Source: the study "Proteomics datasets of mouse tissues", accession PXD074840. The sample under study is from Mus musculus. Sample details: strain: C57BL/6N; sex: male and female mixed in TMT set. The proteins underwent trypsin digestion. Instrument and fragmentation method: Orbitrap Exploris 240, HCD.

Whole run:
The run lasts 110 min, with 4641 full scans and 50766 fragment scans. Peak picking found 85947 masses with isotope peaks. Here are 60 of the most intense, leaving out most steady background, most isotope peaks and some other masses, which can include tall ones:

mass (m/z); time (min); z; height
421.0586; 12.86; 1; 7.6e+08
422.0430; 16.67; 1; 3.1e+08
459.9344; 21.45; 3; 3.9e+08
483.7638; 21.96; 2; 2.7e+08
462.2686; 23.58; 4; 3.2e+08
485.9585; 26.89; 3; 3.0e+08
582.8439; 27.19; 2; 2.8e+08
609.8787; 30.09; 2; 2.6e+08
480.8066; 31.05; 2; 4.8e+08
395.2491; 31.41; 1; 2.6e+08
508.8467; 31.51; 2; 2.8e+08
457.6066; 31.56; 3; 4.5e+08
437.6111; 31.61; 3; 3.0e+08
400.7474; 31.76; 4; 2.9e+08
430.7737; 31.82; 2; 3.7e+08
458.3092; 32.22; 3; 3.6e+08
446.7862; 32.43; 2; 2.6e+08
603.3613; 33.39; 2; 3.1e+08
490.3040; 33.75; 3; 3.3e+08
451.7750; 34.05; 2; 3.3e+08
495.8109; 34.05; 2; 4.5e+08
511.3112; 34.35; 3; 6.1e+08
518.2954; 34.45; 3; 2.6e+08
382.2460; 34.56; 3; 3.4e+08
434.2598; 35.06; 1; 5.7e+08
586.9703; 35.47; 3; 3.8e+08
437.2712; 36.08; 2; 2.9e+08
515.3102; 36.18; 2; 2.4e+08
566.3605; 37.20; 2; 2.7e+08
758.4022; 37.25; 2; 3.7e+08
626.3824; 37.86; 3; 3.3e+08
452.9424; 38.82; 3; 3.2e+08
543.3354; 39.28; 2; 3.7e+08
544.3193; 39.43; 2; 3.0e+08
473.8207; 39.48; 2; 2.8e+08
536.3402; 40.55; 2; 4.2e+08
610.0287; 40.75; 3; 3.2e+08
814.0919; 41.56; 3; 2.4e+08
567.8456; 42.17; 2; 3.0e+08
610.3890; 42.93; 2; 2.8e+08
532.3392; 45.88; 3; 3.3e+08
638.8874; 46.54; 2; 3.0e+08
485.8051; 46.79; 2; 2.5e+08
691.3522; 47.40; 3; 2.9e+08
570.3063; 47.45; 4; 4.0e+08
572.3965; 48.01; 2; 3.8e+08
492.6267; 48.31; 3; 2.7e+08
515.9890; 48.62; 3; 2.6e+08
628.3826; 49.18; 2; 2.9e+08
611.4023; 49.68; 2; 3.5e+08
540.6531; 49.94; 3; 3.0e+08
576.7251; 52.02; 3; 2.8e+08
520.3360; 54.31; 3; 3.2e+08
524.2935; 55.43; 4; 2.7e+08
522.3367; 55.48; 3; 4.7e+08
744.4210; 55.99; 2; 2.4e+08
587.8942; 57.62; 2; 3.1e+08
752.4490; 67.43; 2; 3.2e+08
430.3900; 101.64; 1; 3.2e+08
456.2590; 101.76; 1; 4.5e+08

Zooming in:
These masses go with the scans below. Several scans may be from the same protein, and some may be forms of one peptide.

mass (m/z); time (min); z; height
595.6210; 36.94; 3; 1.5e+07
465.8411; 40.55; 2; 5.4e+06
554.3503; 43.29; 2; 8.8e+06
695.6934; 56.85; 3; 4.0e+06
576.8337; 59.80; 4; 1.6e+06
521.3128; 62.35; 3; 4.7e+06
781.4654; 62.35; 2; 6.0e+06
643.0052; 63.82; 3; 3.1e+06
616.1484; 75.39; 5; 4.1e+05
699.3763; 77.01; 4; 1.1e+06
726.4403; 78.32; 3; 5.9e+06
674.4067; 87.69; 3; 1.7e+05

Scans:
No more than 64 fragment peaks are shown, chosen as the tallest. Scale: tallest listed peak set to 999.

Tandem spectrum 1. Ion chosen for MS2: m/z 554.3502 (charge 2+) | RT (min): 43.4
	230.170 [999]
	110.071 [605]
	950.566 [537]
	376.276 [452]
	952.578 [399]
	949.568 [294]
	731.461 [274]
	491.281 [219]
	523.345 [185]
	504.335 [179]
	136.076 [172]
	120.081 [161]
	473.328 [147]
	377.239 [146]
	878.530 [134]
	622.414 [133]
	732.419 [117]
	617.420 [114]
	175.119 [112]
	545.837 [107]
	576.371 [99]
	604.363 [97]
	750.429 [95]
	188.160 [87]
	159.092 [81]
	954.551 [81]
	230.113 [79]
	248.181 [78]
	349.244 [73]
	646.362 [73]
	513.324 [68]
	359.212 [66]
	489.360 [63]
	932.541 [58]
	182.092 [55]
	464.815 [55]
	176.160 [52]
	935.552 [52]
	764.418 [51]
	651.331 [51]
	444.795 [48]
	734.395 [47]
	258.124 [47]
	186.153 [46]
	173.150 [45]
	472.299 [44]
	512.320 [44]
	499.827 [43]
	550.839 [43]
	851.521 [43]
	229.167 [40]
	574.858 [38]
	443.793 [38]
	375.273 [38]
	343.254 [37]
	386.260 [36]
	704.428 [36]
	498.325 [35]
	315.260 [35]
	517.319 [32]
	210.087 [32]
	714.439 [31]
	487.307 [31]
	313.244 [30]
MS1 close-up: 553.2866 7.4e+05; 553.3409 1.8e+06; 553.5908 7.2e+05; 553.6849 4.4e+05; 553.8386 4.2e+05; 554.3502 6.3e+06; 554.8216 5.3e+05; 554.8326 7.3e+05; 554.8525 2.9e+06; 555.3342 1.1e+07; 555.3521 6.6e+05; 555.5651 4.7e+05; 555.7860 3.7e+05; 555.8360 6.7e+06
Fragment annotation:
- 120.08: immonium F
- 230.17: intact tag
- 349.24: a1+
- 376.28: y1+
- 377.24: b1+
- 489.36: y2+
- 491.28: b3+
- 545.84: prec-NH3++
- 617.42: y4+
- 704.43: a6+
- 714.44: y6-NH3+
- 731.46: y6+
- 732.42: b6+
Proposed peptide: (+229.16)-FGGGALK(+229.16) [0.75]; else anything else [0.25]
From: Rab-like protein 3 (Rabl3, Q9D4V7), if the peptide is right

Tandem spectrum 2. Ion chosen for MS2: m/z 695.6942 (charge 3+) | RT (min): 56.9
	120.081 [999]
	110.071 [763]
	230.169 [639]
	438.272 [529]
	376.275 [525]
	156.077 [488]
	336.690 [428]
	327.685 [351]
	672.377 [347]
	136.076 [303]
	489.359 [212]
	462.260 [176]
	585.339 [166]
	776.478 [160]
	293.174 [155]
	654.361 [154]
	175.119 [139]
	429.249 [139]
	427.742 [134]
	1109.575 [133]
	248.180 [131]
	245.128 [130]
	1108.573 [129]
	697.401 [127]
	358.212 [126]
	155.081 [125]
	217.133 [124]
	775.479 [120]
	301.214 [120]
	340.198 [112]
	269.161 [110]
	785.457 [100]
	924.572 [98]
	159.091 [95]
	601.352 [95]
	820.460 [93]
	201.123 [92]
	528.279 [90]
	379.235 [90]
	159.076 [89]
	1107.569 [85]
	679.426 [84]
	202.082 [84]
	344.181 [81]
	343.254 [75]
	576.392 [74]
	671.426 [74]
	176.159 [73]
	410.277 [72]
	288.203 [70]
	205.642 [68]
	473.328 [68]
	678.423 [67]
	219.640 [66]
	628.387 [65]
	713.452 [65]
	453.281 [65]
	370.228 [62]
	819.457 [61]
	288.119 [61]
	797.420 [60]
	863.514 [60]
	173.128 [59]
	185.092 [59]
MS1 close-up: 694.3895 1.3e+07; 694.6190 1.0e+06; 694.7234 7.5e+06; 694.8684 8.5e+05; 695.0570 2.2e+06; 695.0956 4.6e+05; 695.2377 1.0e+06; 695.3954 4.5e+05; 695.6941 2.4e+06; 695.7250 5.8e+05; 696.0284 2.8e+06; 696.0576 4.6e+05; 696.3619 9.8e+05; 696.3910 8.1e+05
Fragment annotation:
- 110.07: immonium H
- 120.08: immonium F
- 156.08: y1+
- 159.08: int SA
- 173.13: int SI-CO
- 201.12: int SI
- 202.08: int SN
- 217.13: int PF-CO
- 219.64: b2++
- 245.13: int PF
- 269.16: y2+
- 293.17: b3++
- 301.21: b1+
- 327.69: b4-H2O++
- 336.69: b4++
- 340.20: y3+
- 410.28: a2+
- 427.74: b6-H2O++
- 438.27: b2+
- 453.28: y4+
- 528.28: b8-H2O++
- 585.34: b3+
- 654.36: b4-H2O+
- 672.38: b4+
- 697.40: y6+
- 785.46: b5+
Proposed peptide: (+229.16)-AHFSISNSAEDPFIAIH [0.99]
From: Pancreatic alpha-amylase 2a5 (Amy2a5, P00688) (or a close relative)

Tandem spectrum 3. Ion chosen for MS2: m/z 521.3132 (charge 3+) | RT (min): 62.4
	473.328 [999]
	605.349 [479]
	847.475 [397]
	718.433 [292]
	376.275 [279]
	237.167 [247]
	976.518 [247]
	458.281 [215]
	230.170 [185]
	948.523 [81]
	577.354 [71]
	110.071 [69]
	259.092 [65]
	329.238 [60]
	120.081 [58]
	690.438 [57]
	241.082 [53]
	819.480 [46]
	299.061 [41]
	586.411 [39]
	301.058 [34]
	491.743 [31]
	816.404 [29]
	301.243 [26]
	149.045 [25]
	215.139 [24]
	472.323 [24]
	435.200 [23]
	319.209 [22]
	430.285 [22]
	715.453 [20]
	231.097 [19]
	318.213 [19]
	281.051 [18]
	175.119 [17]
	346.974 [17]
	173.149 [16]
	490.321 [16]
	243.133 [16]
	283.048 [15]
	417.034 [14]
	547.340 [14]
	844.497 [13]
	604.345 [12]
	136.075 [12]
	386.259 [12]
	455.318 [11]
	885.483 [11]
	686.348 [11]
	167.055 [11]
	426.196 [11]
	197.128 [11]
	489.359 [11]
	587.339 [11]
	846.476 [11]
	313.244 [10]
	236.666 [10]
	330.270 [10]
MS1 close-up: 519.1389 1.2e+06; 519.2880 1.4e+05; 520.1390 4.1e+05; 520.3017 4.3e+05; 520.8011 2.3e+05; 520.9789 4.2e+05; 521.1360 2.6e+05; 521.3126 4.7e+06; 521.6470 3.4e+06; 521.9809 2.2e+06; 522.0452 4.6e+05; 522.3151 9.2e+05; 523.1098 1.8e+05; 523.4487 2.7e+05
Fragment annotation:
- 120.08: immonium F
- 215.14: int IE-CO
- 230.17: intact tag
- 231.10: int EE-CO
- 237.17: y2++
- 241.08: int EE-H2O
- 243.13: int IE
- 259.09: int EE
- 301.24: a1+
- 329.24: b1+
- 376.28: y1+
- 430.29: a2+
- 455.32: y2-H2O+
- 458.28: b2+
- 473.33: y2+
- 577.35: a3+
- 586.41: y3+
- 587.34: b3-H2O+
- 605.35: b3+
- 690.44: a4+
- 715.45: y4+
- 718.43: b4+
- 819.48: a5+
- 844.50: y5+
- 847.48: b5+
- 948.52: a6+
- 976.52: b6+
Proposed peptide: (+229.16)-VEFIEELPK(+229.16) [0.99]
From: Acyl-coenzyme A synthetase ACSM3, mitochondrial (Acsm3, Q3UNX5)

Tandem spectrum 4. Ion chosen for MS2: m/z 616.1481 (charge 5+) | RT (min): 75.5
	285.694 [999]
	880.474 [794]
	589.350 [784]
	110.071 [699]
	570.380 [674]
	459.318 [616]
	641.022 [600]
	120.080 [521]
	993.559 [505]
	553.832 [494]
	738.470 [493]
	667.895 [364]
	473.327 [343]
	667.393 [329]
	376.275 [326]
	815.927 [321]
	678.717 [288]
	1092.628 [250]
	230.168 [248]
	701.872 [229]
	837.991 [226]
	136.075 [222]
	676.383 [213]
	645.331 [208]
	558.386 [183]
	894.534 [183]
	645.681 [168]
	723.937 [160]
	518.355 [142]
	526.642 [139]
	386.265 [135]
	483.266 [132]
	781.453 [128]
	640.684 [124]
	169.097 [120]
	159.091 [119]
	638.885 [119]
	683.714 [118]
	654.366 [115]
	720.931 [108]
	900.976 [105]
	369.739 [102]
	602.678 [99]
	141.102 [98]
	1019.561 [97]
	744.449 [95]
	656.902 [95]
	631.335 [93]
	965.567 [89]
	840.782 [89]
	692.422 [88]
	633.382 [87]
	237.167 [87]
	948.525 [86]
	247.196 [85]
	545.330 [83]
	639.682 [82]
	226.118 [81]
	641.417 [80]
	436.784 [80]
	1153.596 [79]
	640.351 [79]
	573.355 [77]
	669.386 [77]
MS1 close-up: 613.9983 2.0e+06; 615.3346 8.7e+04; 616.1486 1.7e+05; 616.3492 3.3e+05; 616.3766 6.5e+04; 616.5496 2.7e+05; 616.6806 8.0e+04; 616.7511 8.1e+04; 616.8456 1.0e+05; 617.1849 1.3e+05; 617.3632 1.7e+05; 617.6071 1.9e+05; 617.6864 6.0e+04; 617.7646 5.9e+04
Fragment annotation:
- 110.07: immonium H
- 120.08: immonium F
- 136.08: immonium Y
- 376.28: y1+
- 459.32: b2+
- 518.36: y3+
- 553.83: y8++
- 558.39: b3+
- 589.35: y9++
- 633.38: y4+
- 638.89: y10++
- 645.33: b9++
- 667.39: y11++
- 667.90: y11++ 13C
- 701.87: b10++
- 723.94: y12++
- 744.45: b5+
- 781.45: y13++
- 815.93: b12++
- 837.99: y14++
- 894.53: y15++
- 900.98: b14++
Proposed peptide: TK(+229.16)VADYMNHLIDIGVAGFRLDAAK(+229.16) [0.99]
From: Pancreatic alpha-amylase 2a5 (Amy2a5, P00688)

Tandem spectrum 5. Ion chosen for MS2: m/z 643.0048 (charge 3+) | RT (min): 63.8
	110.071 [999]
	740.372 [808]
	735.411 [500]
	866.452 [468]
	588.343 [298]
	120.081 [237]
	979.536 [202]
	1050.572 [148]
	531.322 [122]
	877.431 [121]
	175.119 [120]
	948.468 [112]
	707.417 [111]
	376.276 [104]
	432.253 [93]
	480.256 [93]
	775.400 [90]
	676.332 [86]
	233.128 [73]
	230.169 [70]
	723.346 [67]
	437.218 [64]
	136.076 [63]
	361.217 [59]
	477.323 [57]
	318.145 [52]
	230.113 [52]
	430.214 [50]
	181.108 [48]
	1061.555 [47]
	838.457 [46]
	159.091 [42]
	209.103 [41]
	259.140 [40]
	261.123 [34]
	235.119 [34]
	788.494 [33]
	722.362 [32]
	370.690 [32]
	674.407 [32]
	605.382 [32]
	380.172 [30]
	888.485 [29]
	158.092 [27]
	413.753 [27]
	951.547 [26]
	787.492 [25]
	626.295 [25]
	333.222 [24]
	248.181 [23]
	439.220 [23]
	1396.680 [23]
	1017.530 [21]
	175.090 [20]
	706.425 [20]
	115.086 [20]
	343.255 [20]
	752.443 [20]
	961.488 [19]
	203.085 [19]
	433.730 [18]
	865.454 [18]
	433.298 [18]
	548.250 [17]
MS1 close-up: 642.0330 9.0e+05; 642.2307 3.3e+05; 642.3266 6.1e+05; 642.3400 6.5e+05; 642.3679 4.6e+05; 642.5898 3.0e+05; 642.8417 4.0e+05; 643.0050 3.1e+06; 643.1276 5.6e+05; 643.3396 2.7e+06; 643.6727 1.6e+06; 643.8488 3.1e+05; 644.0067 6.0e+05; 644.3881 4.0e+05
Fragment annotation:
- 110.07: immonium H
- 120.08: immonium F
- 136.08: immonium Y
- 158.09: y1-NH3+
- 175.12: y1+
- 181.11: int AH-CO
- 209.10: int AH
- 230.17: intact tag
- 233.13: int PY-CO
- 235.12: int HP
- 259.14: y2-NH3+
- 261.12: int PY
- 318.15: int PYG
- 333.22: a1+
- 361.22: b1+
- 370.69: y6++
- 430.21: y7-H2O++
- 432.25: b2+
- 439.22: y7++
- 480.26: y4+
- 531.32: b3+
- 588.34: b4+
- 626.30: y5-NH3+
- 707.42: a5+
- 722.36: y6-H2O+
- 723.35: y6-NH3+
- 735.41: b5+
- 740.37: y6+
- 838.46: a6+
- 866.45: b6+
- 877.43: y7+
- 948.47: y8+
- 979.54: b7+
- 1050.57: b8+
- 1061.56: y9+
- 1396.68: y12+
Proposed peptide: (+229.16)-MAVGFMLAHPYGFTR [0.99]
From: Pancreatic alpha-amylase 2a5 (Amy2a5, P00688) (or a close relative)

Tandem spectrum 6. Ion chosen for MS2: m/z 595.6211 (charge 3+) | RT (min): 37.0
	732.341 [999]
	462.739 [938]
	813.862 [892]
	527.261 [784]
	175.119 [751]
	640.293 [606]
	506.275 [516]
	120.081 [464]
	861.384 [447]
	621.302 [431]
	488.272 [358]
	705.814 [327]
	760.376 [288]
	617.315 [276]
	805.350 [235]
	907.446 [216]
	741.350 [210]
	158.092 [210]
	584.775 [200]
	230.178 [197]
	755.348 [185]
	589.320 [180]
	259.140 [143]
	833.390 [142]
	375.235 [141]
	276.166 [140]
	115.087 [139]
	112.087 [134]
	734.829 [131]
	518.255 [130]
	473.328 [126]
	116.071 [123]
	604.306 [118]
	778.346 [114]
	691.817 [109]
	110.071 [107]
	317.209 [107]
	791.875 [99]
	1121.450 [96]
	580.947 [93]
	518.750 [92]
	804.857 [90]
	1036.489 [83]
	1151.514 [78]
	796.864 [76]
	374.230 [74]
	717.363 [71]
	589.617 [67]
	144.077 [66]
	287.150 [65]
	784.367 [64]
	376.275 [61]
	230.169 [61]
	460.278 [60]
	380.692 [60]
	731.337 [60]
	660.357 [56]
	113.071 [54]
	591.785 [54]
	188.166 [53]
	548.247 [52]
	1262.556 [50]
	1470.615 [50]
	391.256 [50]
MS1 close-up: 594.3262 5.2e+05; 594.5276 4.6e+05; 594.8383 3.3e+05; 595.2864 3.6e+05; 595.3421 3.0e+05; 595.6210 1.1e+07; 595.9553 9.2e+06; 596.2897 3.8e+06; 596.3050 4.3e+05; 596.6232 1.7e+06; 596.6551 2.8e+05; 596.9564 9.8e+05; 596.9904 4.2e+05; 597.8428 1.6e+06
Fragment annotation:
- 112.09: immonium R-NH3
- 120.08: immonium F
- 158.09: y1-NH3+
- 175.12: y1+
- 230.17: intact tag
- 259.14: y2-NH3+
- 276.17: y2+
- 374.23: b2+
- 375.24: y3+
- 380.69: y6-NH3++
- 460.28: a3+
- 462.74: y7++
- 488.27: b3+
- 506.28: y4+
- 518.26: y8-H2O++
- 518.75: y8-NH3++
- 527.26: y8++
- 548.25: int DEFR
- 584.78: y9++
- 589.62: prec-H2O+++
- 617.32: b4+
- 621.30: y5+
- 640.29: b9++
- 705.81: b10++
- 732.34: b5+
- 734.83: y12++
- 755.35: b11++
- 760.38: y6-NH3+
- 796.86: b12-H2O++
- 833.39: a6+
- 861.38: b6+
- 907.45: y7-NH3+
- 1036.49: y8-NH3+
- 1151.51: y9-NH3+
- 1262.56: b9-NH3+
Proposed peptide: (+229.16)-SGNEDEFRDMVTR [0.99]
From: Pancreatic alpha-amylase 2a5 (Amy2a5, P00688)

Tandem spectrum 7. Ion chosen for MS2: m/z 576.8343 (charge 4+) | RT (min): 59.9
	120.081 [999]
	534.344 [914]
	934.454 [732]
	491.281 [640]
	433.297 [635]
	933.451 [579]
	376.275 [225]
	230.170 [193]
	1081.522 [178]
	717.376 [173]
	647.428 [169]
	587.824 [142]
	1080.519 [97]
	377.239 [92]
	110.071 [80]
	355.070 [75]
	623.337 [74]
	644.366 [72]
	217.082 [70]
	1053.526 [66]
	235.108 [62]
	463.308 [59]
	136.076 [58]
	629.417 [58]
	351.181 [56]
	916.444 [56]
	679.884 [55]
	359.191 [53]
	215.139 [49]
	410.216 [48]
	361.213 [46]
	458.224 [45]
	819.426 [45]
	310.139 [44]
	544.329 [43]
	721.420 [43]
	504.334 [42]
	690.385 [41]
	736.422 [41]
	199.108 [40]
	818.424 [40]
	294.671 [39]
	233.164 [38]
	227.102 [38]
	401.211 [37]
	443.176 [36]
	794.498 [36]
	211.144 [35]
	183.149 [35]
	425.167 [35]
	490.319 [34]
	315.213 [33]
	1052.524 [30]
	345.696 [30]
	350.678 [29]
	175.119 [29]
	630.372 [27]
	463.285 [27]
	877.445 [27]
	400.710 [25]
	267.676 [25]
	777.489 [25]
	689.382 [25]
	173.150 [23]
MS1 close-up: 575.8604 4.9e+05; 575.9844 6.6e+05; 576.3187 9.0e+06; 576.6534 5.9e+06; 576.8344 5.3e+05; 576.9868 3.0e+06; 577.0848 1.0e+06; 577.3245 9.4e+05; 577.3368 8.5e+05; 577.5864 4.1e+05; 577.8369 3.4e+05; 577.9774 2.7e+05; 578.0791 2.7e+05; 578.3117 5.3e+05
Fragment annotation:
- 110.07: immonium H
- 230.17: intact tag
- 361.21: b5++
- 376.28: y1+
- 463.31: y2+
- 587.82: b9++
- 623.34: y3+
- 644.37: b10++
- 679.88: b11++
- 721.42: b5+
- 736.42: y4+
Proposed peptide: (+229.16)-VSPHAPLQDLAPIIC(+57.02)SK(+229.16) [0.90]
From: Cordon-bleu protein-like 1 (Cobll1, Q3UMF0)
Likely also present: (+229.16)-FNPETDFLTGK(+229.16) [z=3] - y2+ 433.30, b2+ 491.28, y3+ 534.34, y4+ 647.43, b4+ 717.38, y5+ 794.50, b5+ 818.42, b6+ 933.45, b7+ 1080.52

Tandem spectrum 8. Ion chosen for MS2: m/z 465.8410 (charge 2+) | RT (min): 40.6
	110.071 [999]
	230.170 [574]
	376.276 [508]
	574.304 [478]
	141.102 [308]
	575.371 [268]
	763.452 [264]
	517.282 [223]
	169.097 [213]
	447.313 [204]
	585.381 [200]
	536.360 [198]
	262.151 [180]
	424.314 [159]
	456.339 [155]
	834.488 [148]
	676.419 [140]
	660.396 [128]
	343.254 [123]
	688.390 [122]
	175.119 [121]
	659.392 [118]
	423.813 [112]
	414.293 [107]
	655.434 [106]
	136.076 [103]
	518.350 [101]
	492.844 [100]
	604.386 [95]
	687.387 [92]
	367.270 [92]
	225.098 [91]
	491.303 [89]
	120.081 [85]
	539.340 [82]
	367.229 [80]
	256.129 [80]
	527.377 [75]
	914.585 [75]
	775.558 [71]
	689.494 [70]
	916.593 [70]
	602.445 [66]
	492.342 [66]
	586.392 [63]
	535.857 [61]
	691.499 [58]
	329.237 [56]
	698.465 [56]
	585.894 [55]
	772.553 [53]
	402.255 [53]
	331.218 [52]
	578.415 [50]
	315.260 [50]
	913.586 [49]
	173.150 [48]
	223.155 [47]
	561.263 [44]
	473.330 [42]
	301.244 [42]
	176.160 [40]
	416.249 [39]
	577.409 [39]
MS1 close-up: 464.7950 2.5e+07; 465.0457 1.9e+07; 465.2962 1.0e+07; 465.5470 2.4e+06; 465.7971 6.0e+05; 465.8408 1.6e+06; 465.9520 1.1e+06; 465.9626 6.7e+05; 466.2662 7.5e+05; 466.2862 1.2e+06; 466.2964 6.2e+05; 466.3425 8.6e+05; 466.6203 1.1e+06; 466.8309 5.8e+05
Fragment annotation: none
Proposed peptide: not identified

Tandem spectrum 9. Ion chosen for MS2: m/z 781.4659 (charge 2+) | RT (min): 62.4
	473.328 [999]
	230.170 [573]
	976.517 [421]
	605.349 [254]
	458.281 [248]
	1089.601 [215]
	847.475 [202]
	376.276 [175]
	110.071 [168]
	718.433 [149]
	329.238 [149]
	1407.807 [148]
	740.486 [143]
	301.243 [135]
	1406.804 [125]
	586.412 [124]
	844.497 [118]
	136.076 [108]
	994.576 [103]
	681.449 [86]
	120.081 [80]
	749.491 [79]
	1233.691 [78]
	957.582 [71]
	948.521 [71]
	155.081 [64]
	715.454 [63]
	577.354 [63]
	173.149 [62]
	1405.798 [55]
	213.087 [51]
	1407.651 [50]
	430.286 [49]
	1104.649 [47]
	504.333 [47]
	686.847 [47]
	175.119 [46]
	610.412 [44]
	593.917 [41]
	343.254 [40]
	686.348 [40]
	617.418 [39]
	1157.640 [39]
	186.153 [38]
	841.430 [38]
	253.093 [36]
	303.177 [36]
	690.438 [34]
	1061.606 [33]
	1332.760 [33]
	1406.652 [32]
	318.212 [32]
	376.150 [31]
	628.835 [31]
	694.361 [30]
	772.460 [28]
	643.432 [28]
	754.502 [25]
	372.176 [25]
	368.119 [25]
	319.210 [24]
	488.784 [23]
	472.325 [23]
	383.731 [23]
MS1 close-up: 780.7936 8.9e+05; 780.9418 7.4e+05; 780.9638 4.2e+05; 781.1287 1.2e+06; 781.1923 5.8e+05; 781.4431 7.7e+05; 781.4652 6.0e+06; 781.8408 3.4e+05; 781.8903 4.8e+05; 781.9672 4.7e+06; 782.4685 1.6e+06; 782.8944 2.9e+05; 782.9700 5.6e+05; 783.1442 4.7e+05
The same neutral mass as scan 3, in a different charge state and at about the same time. Shared peaks include scan 3's b4+, b5+, b6+, y1+, y2+, y3+, y4+ and y5+.
Fragment annotation:
- 120.08: immonium F
- 230.17: intact tag
- 301.24: a1+
- 329.24: b1+
- 372.18: int IEE
- 376.28: y1+
- 430.29: a2+
- 458.28: b2+
- 473.33: y2+
- 577.35: a3+
- 586.41: y3+
- 605.35: b3+
- 690.44: a4+
- 715.45: y4+
- 718.43: b4+
- 772.46: prec-H2O++
- 844.50: y5+
- 847.48: b5+
- 948.52: a6+
- 957.58: y6+
- 976.52: b6+
- 1061.61: a7+
- 1089.60: b7+
- 1104.65: y7+
- 1233.69: y8+
Proposed peptide: (+229.16)-VEFIEELPK(+229.16) [0.99]
From: Acyl-coenzyme A synthetase ACSM3, mitochondrial (Acsm3, Q3UNX5)

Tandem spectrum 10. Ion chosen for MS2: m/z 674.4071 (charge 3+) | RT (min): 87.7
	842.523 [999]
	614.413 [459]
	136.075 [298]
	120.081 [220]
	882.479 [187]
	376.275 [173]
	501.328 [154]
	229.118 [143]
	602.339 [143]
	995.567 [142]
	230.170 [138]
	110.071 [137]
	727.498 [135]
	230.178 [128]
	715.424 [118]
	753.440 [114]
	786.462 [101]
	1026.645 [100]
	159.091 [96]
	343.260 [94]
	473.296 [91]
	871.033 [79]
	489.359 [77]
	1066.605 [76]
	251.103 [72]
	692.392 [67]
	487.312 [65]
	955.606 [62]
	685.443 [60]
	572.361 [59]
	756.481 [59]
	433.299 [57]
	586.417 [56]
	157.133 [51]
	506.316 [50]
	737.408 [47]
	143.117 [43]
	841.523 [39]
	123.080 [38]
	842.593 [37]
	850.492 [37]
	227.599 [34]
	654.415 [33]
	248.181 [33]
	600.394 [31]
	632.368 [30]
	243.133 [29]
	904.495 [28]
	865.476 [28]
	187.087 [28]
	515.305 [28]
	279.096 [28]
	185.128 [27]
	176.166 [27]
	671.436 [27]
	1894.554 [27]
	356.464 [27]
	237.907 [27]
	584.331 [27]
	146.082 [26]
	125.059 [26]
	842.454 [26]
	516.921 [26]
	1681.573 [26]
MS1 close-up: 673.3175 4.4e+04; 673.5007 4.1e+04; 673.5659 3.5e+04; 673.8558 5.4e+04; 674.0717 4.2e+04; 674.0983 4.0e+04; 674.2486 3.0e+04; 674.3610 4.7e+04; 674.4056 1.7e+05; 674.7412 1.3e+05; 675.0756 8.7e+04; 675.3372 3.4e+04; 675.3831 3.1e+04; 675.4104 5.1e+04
Fragment annotation:
- 136.08: immonium Y
- 157.13: int LA-CO
- 185.13: int LA
- 229.12: int LD
- 230.17: intact tag
- 343.26: b1+
- 473.30: int K(+229.16)D
- 487.31: int EK(+229.16)
- 501.33: b3+
- 584.33: int EK(+229.16)D-H2O
- 586.42: a4+
- 600.39: int LEK(+229.16)
- 602.34: int EK(+229.16)D
- 614.41: b4+
- 671.44: int ALEK(+229.16)
- 715.42: int LEK(+229.16)D
- 727.50: b5+
- 753.44: y4+
- 842.52: b6+
- 871.03: b12++
- 882.48: y5+
- 955.61: b7+
- 995.57: y6+
- 1026.65: b8+
- 1066.61: y7+
Proposed peptide: (+229.16)-LTGLLDLALEK(+229.16)DYV [0.90]
From: Pancreatic alpha-amylase 2a5 (Amy2a5, P00688)

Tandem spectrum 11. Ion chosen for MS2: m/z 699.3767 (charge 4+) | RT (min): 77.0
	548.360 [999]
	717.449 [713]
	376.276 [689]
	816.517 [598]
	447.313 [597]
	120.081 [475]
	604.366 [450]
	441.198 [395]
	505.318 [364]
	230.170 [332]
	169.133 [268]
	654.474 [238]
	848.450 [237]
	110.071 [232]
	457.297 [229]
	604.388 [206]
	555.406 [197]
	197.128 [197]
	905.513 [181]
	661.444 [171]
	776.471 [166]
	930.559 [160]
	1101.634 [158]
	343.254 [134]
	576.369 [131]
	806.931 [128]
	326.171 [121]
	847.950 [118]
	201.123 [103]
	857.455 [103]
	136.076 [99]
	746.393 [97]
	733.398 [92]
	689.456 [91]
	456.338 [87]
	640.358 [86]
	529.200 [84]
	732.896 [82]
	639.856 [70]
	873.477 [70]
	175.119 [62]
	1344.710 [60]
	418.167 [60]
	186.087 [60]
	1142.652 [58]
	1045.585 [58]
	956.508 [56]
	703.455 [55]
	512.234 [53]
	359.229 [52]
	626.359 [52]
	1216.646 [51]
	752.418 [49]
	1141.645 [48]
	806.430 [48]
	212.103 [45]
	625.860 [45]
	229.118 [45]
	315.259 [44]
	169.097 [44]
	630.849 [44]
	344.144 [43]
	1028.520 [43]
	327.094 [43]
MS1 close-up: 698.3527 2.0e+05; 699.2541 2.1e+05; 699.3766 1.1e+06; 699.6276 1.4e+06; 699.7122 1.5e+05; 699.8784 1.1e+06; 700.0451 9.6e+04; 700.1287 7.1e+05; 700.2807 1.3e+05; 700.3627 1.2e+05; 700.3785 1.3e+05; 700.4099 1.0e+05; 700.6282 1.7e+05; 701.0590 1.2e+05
Fragment annotation: none
Proposed peptide: unassigned

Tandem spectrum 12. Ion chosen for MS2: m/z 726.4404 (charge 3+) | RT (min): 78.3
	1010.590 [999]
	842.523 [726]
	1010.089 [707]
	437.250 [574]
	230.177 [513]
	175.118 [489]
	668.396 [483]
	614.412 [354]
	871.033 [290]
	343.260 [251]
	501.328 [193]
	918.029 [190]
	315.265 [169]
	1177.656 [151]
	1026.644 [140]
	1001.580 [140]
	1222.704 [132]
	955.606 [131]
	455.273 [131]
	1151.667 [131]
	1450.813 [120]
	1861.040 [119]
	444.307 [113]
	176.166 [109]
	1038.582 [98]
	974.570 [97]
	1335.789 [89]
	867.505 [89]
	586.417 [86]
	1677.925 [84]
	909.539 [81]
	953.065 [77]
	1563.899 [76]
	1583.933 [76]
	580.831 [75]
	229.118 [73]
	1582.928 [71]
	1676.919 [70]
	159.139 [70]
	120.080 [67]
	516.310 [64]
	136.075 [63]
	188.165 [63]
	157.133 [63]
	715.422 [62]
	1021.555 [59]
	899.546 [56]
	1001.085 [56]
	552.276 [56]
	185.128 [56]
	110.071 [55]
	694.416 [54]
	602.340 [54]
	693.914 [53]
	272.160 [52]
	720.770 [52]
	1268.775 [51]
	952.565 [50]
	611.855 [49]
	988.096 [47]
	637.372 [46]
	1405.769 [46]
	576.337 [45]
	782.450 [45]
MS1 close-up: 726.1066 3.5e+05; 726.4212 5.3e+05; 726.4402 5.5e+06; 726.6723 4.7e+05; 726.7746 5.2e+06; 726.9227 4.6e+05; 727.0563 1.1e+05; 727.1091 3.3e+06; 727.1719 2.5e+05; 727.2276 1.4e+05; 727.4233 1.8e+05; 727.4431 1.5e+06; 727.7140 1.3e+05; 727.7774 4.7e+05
Relative to scan 10, the neutral mass is about 156.10 Da heavier. Recurring here: scan 10's b3+, b4+, b6+, b7+, b8+ and b12++. Shifted by that mass: scan 10's y4+ to 909.54 (y5+ here), y5+ to 1038.58 (y6+ here), y6+ to 1151.67 (y7+ here), y7+ to 1222.70 (y8+ here).
Fragment annotation:
- 136.08: immonium Y
- 157.13: int LA-CO
- 175.12: y1+
- 185.13: int LA
- 229.12: int LD
- 272.16: int TGL
- 437.25: y3+
- 444.31: b2+
- 455.27: y5++
- 501.33: b3+
- 552.28: y4+
- 576.34: y7++
- 586.42: a4+
- 602.34: int EK(+229.16)D
- 611.86: y8++
- 614.41: b4+
- 668.40: y9++
- 715.42: int LEK(+229.16)D
- 720.77: prec-NH3+++
- 782.45: y11++
- 842.52: b6+
- 867.51: y13++
- 871.03: b12++
- 909.54: y5+
- 918.03: y14++
- 952.57: b13++
- 953.07: b13++ 13C
- 955.61: b7+
- 1021.56: y6-NH3+
- 1026.64: b8+
- 1038.58: y6+
- 1151.67: y7+
- 1222.70: y8+
- 1268.78: b10+
- 1335.79: y9+
- 1450.81: y10+
- 1563.90: y11+
Proposed peptide: (+229.16)-LTGLLDLALEK(+229.16)DYVR [0.90]
From: Pancreatic alpha-amylase 2a5 (Amy2a5, P00688)

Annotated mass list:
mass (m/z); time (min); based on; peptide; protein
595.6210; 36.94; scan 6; (+229.16)-SGNEDEFRDMVTR; Amy2a5
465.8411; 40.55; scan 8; unknown; -
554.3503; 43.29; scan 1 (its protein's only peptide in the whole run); (+229.16)-FGGGALK(+229.16) (uncertain); Rabl3, if the peptide is right (rests on one peptide)
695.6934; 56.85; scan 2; (+229.16)-AHFSISNSAEDPFIAIH; Amy2a5 (or a close relative)
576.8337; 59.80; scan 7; (+229.16)-VSPHAPLQDLAPIIC(+57.02)SK(+229.16); Cobll1
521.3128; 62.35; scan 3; (+229.16)-VEFIEELPK(+229.16); Acsm3
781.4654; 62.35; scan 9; (+229.16)-VEFIEELPK(+229.16); Acsm3
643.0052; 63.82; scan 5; (+229.16)-MAVGFMLAHPYGFTR; Amy2a5 (or a close relative)
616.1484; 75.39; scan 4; TK(+229.16)VADYMNHLIDIGVAGFRLDAAK(+229.16); Amy2a5
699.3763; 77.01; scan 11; unknown; -
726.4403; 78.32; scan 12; (+229.16)-LTGLLDLALEK(+229.16)DYVR; Amy2a5
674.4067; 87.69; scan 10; (+229.16)-LTGLLDLALEK(+229.16)DYV; Amy2a5

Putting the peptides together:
- Scans 2, 4, 5, 6, 10 and 12: 6 peptides of Pancreatic alpha-amylase 2a5 (Amy2a5, P00688). These scans cover residues 88-100, 174-212, 335-349 and 487-503 of its 508 residues. 2 of the peptides could also come from a close relative.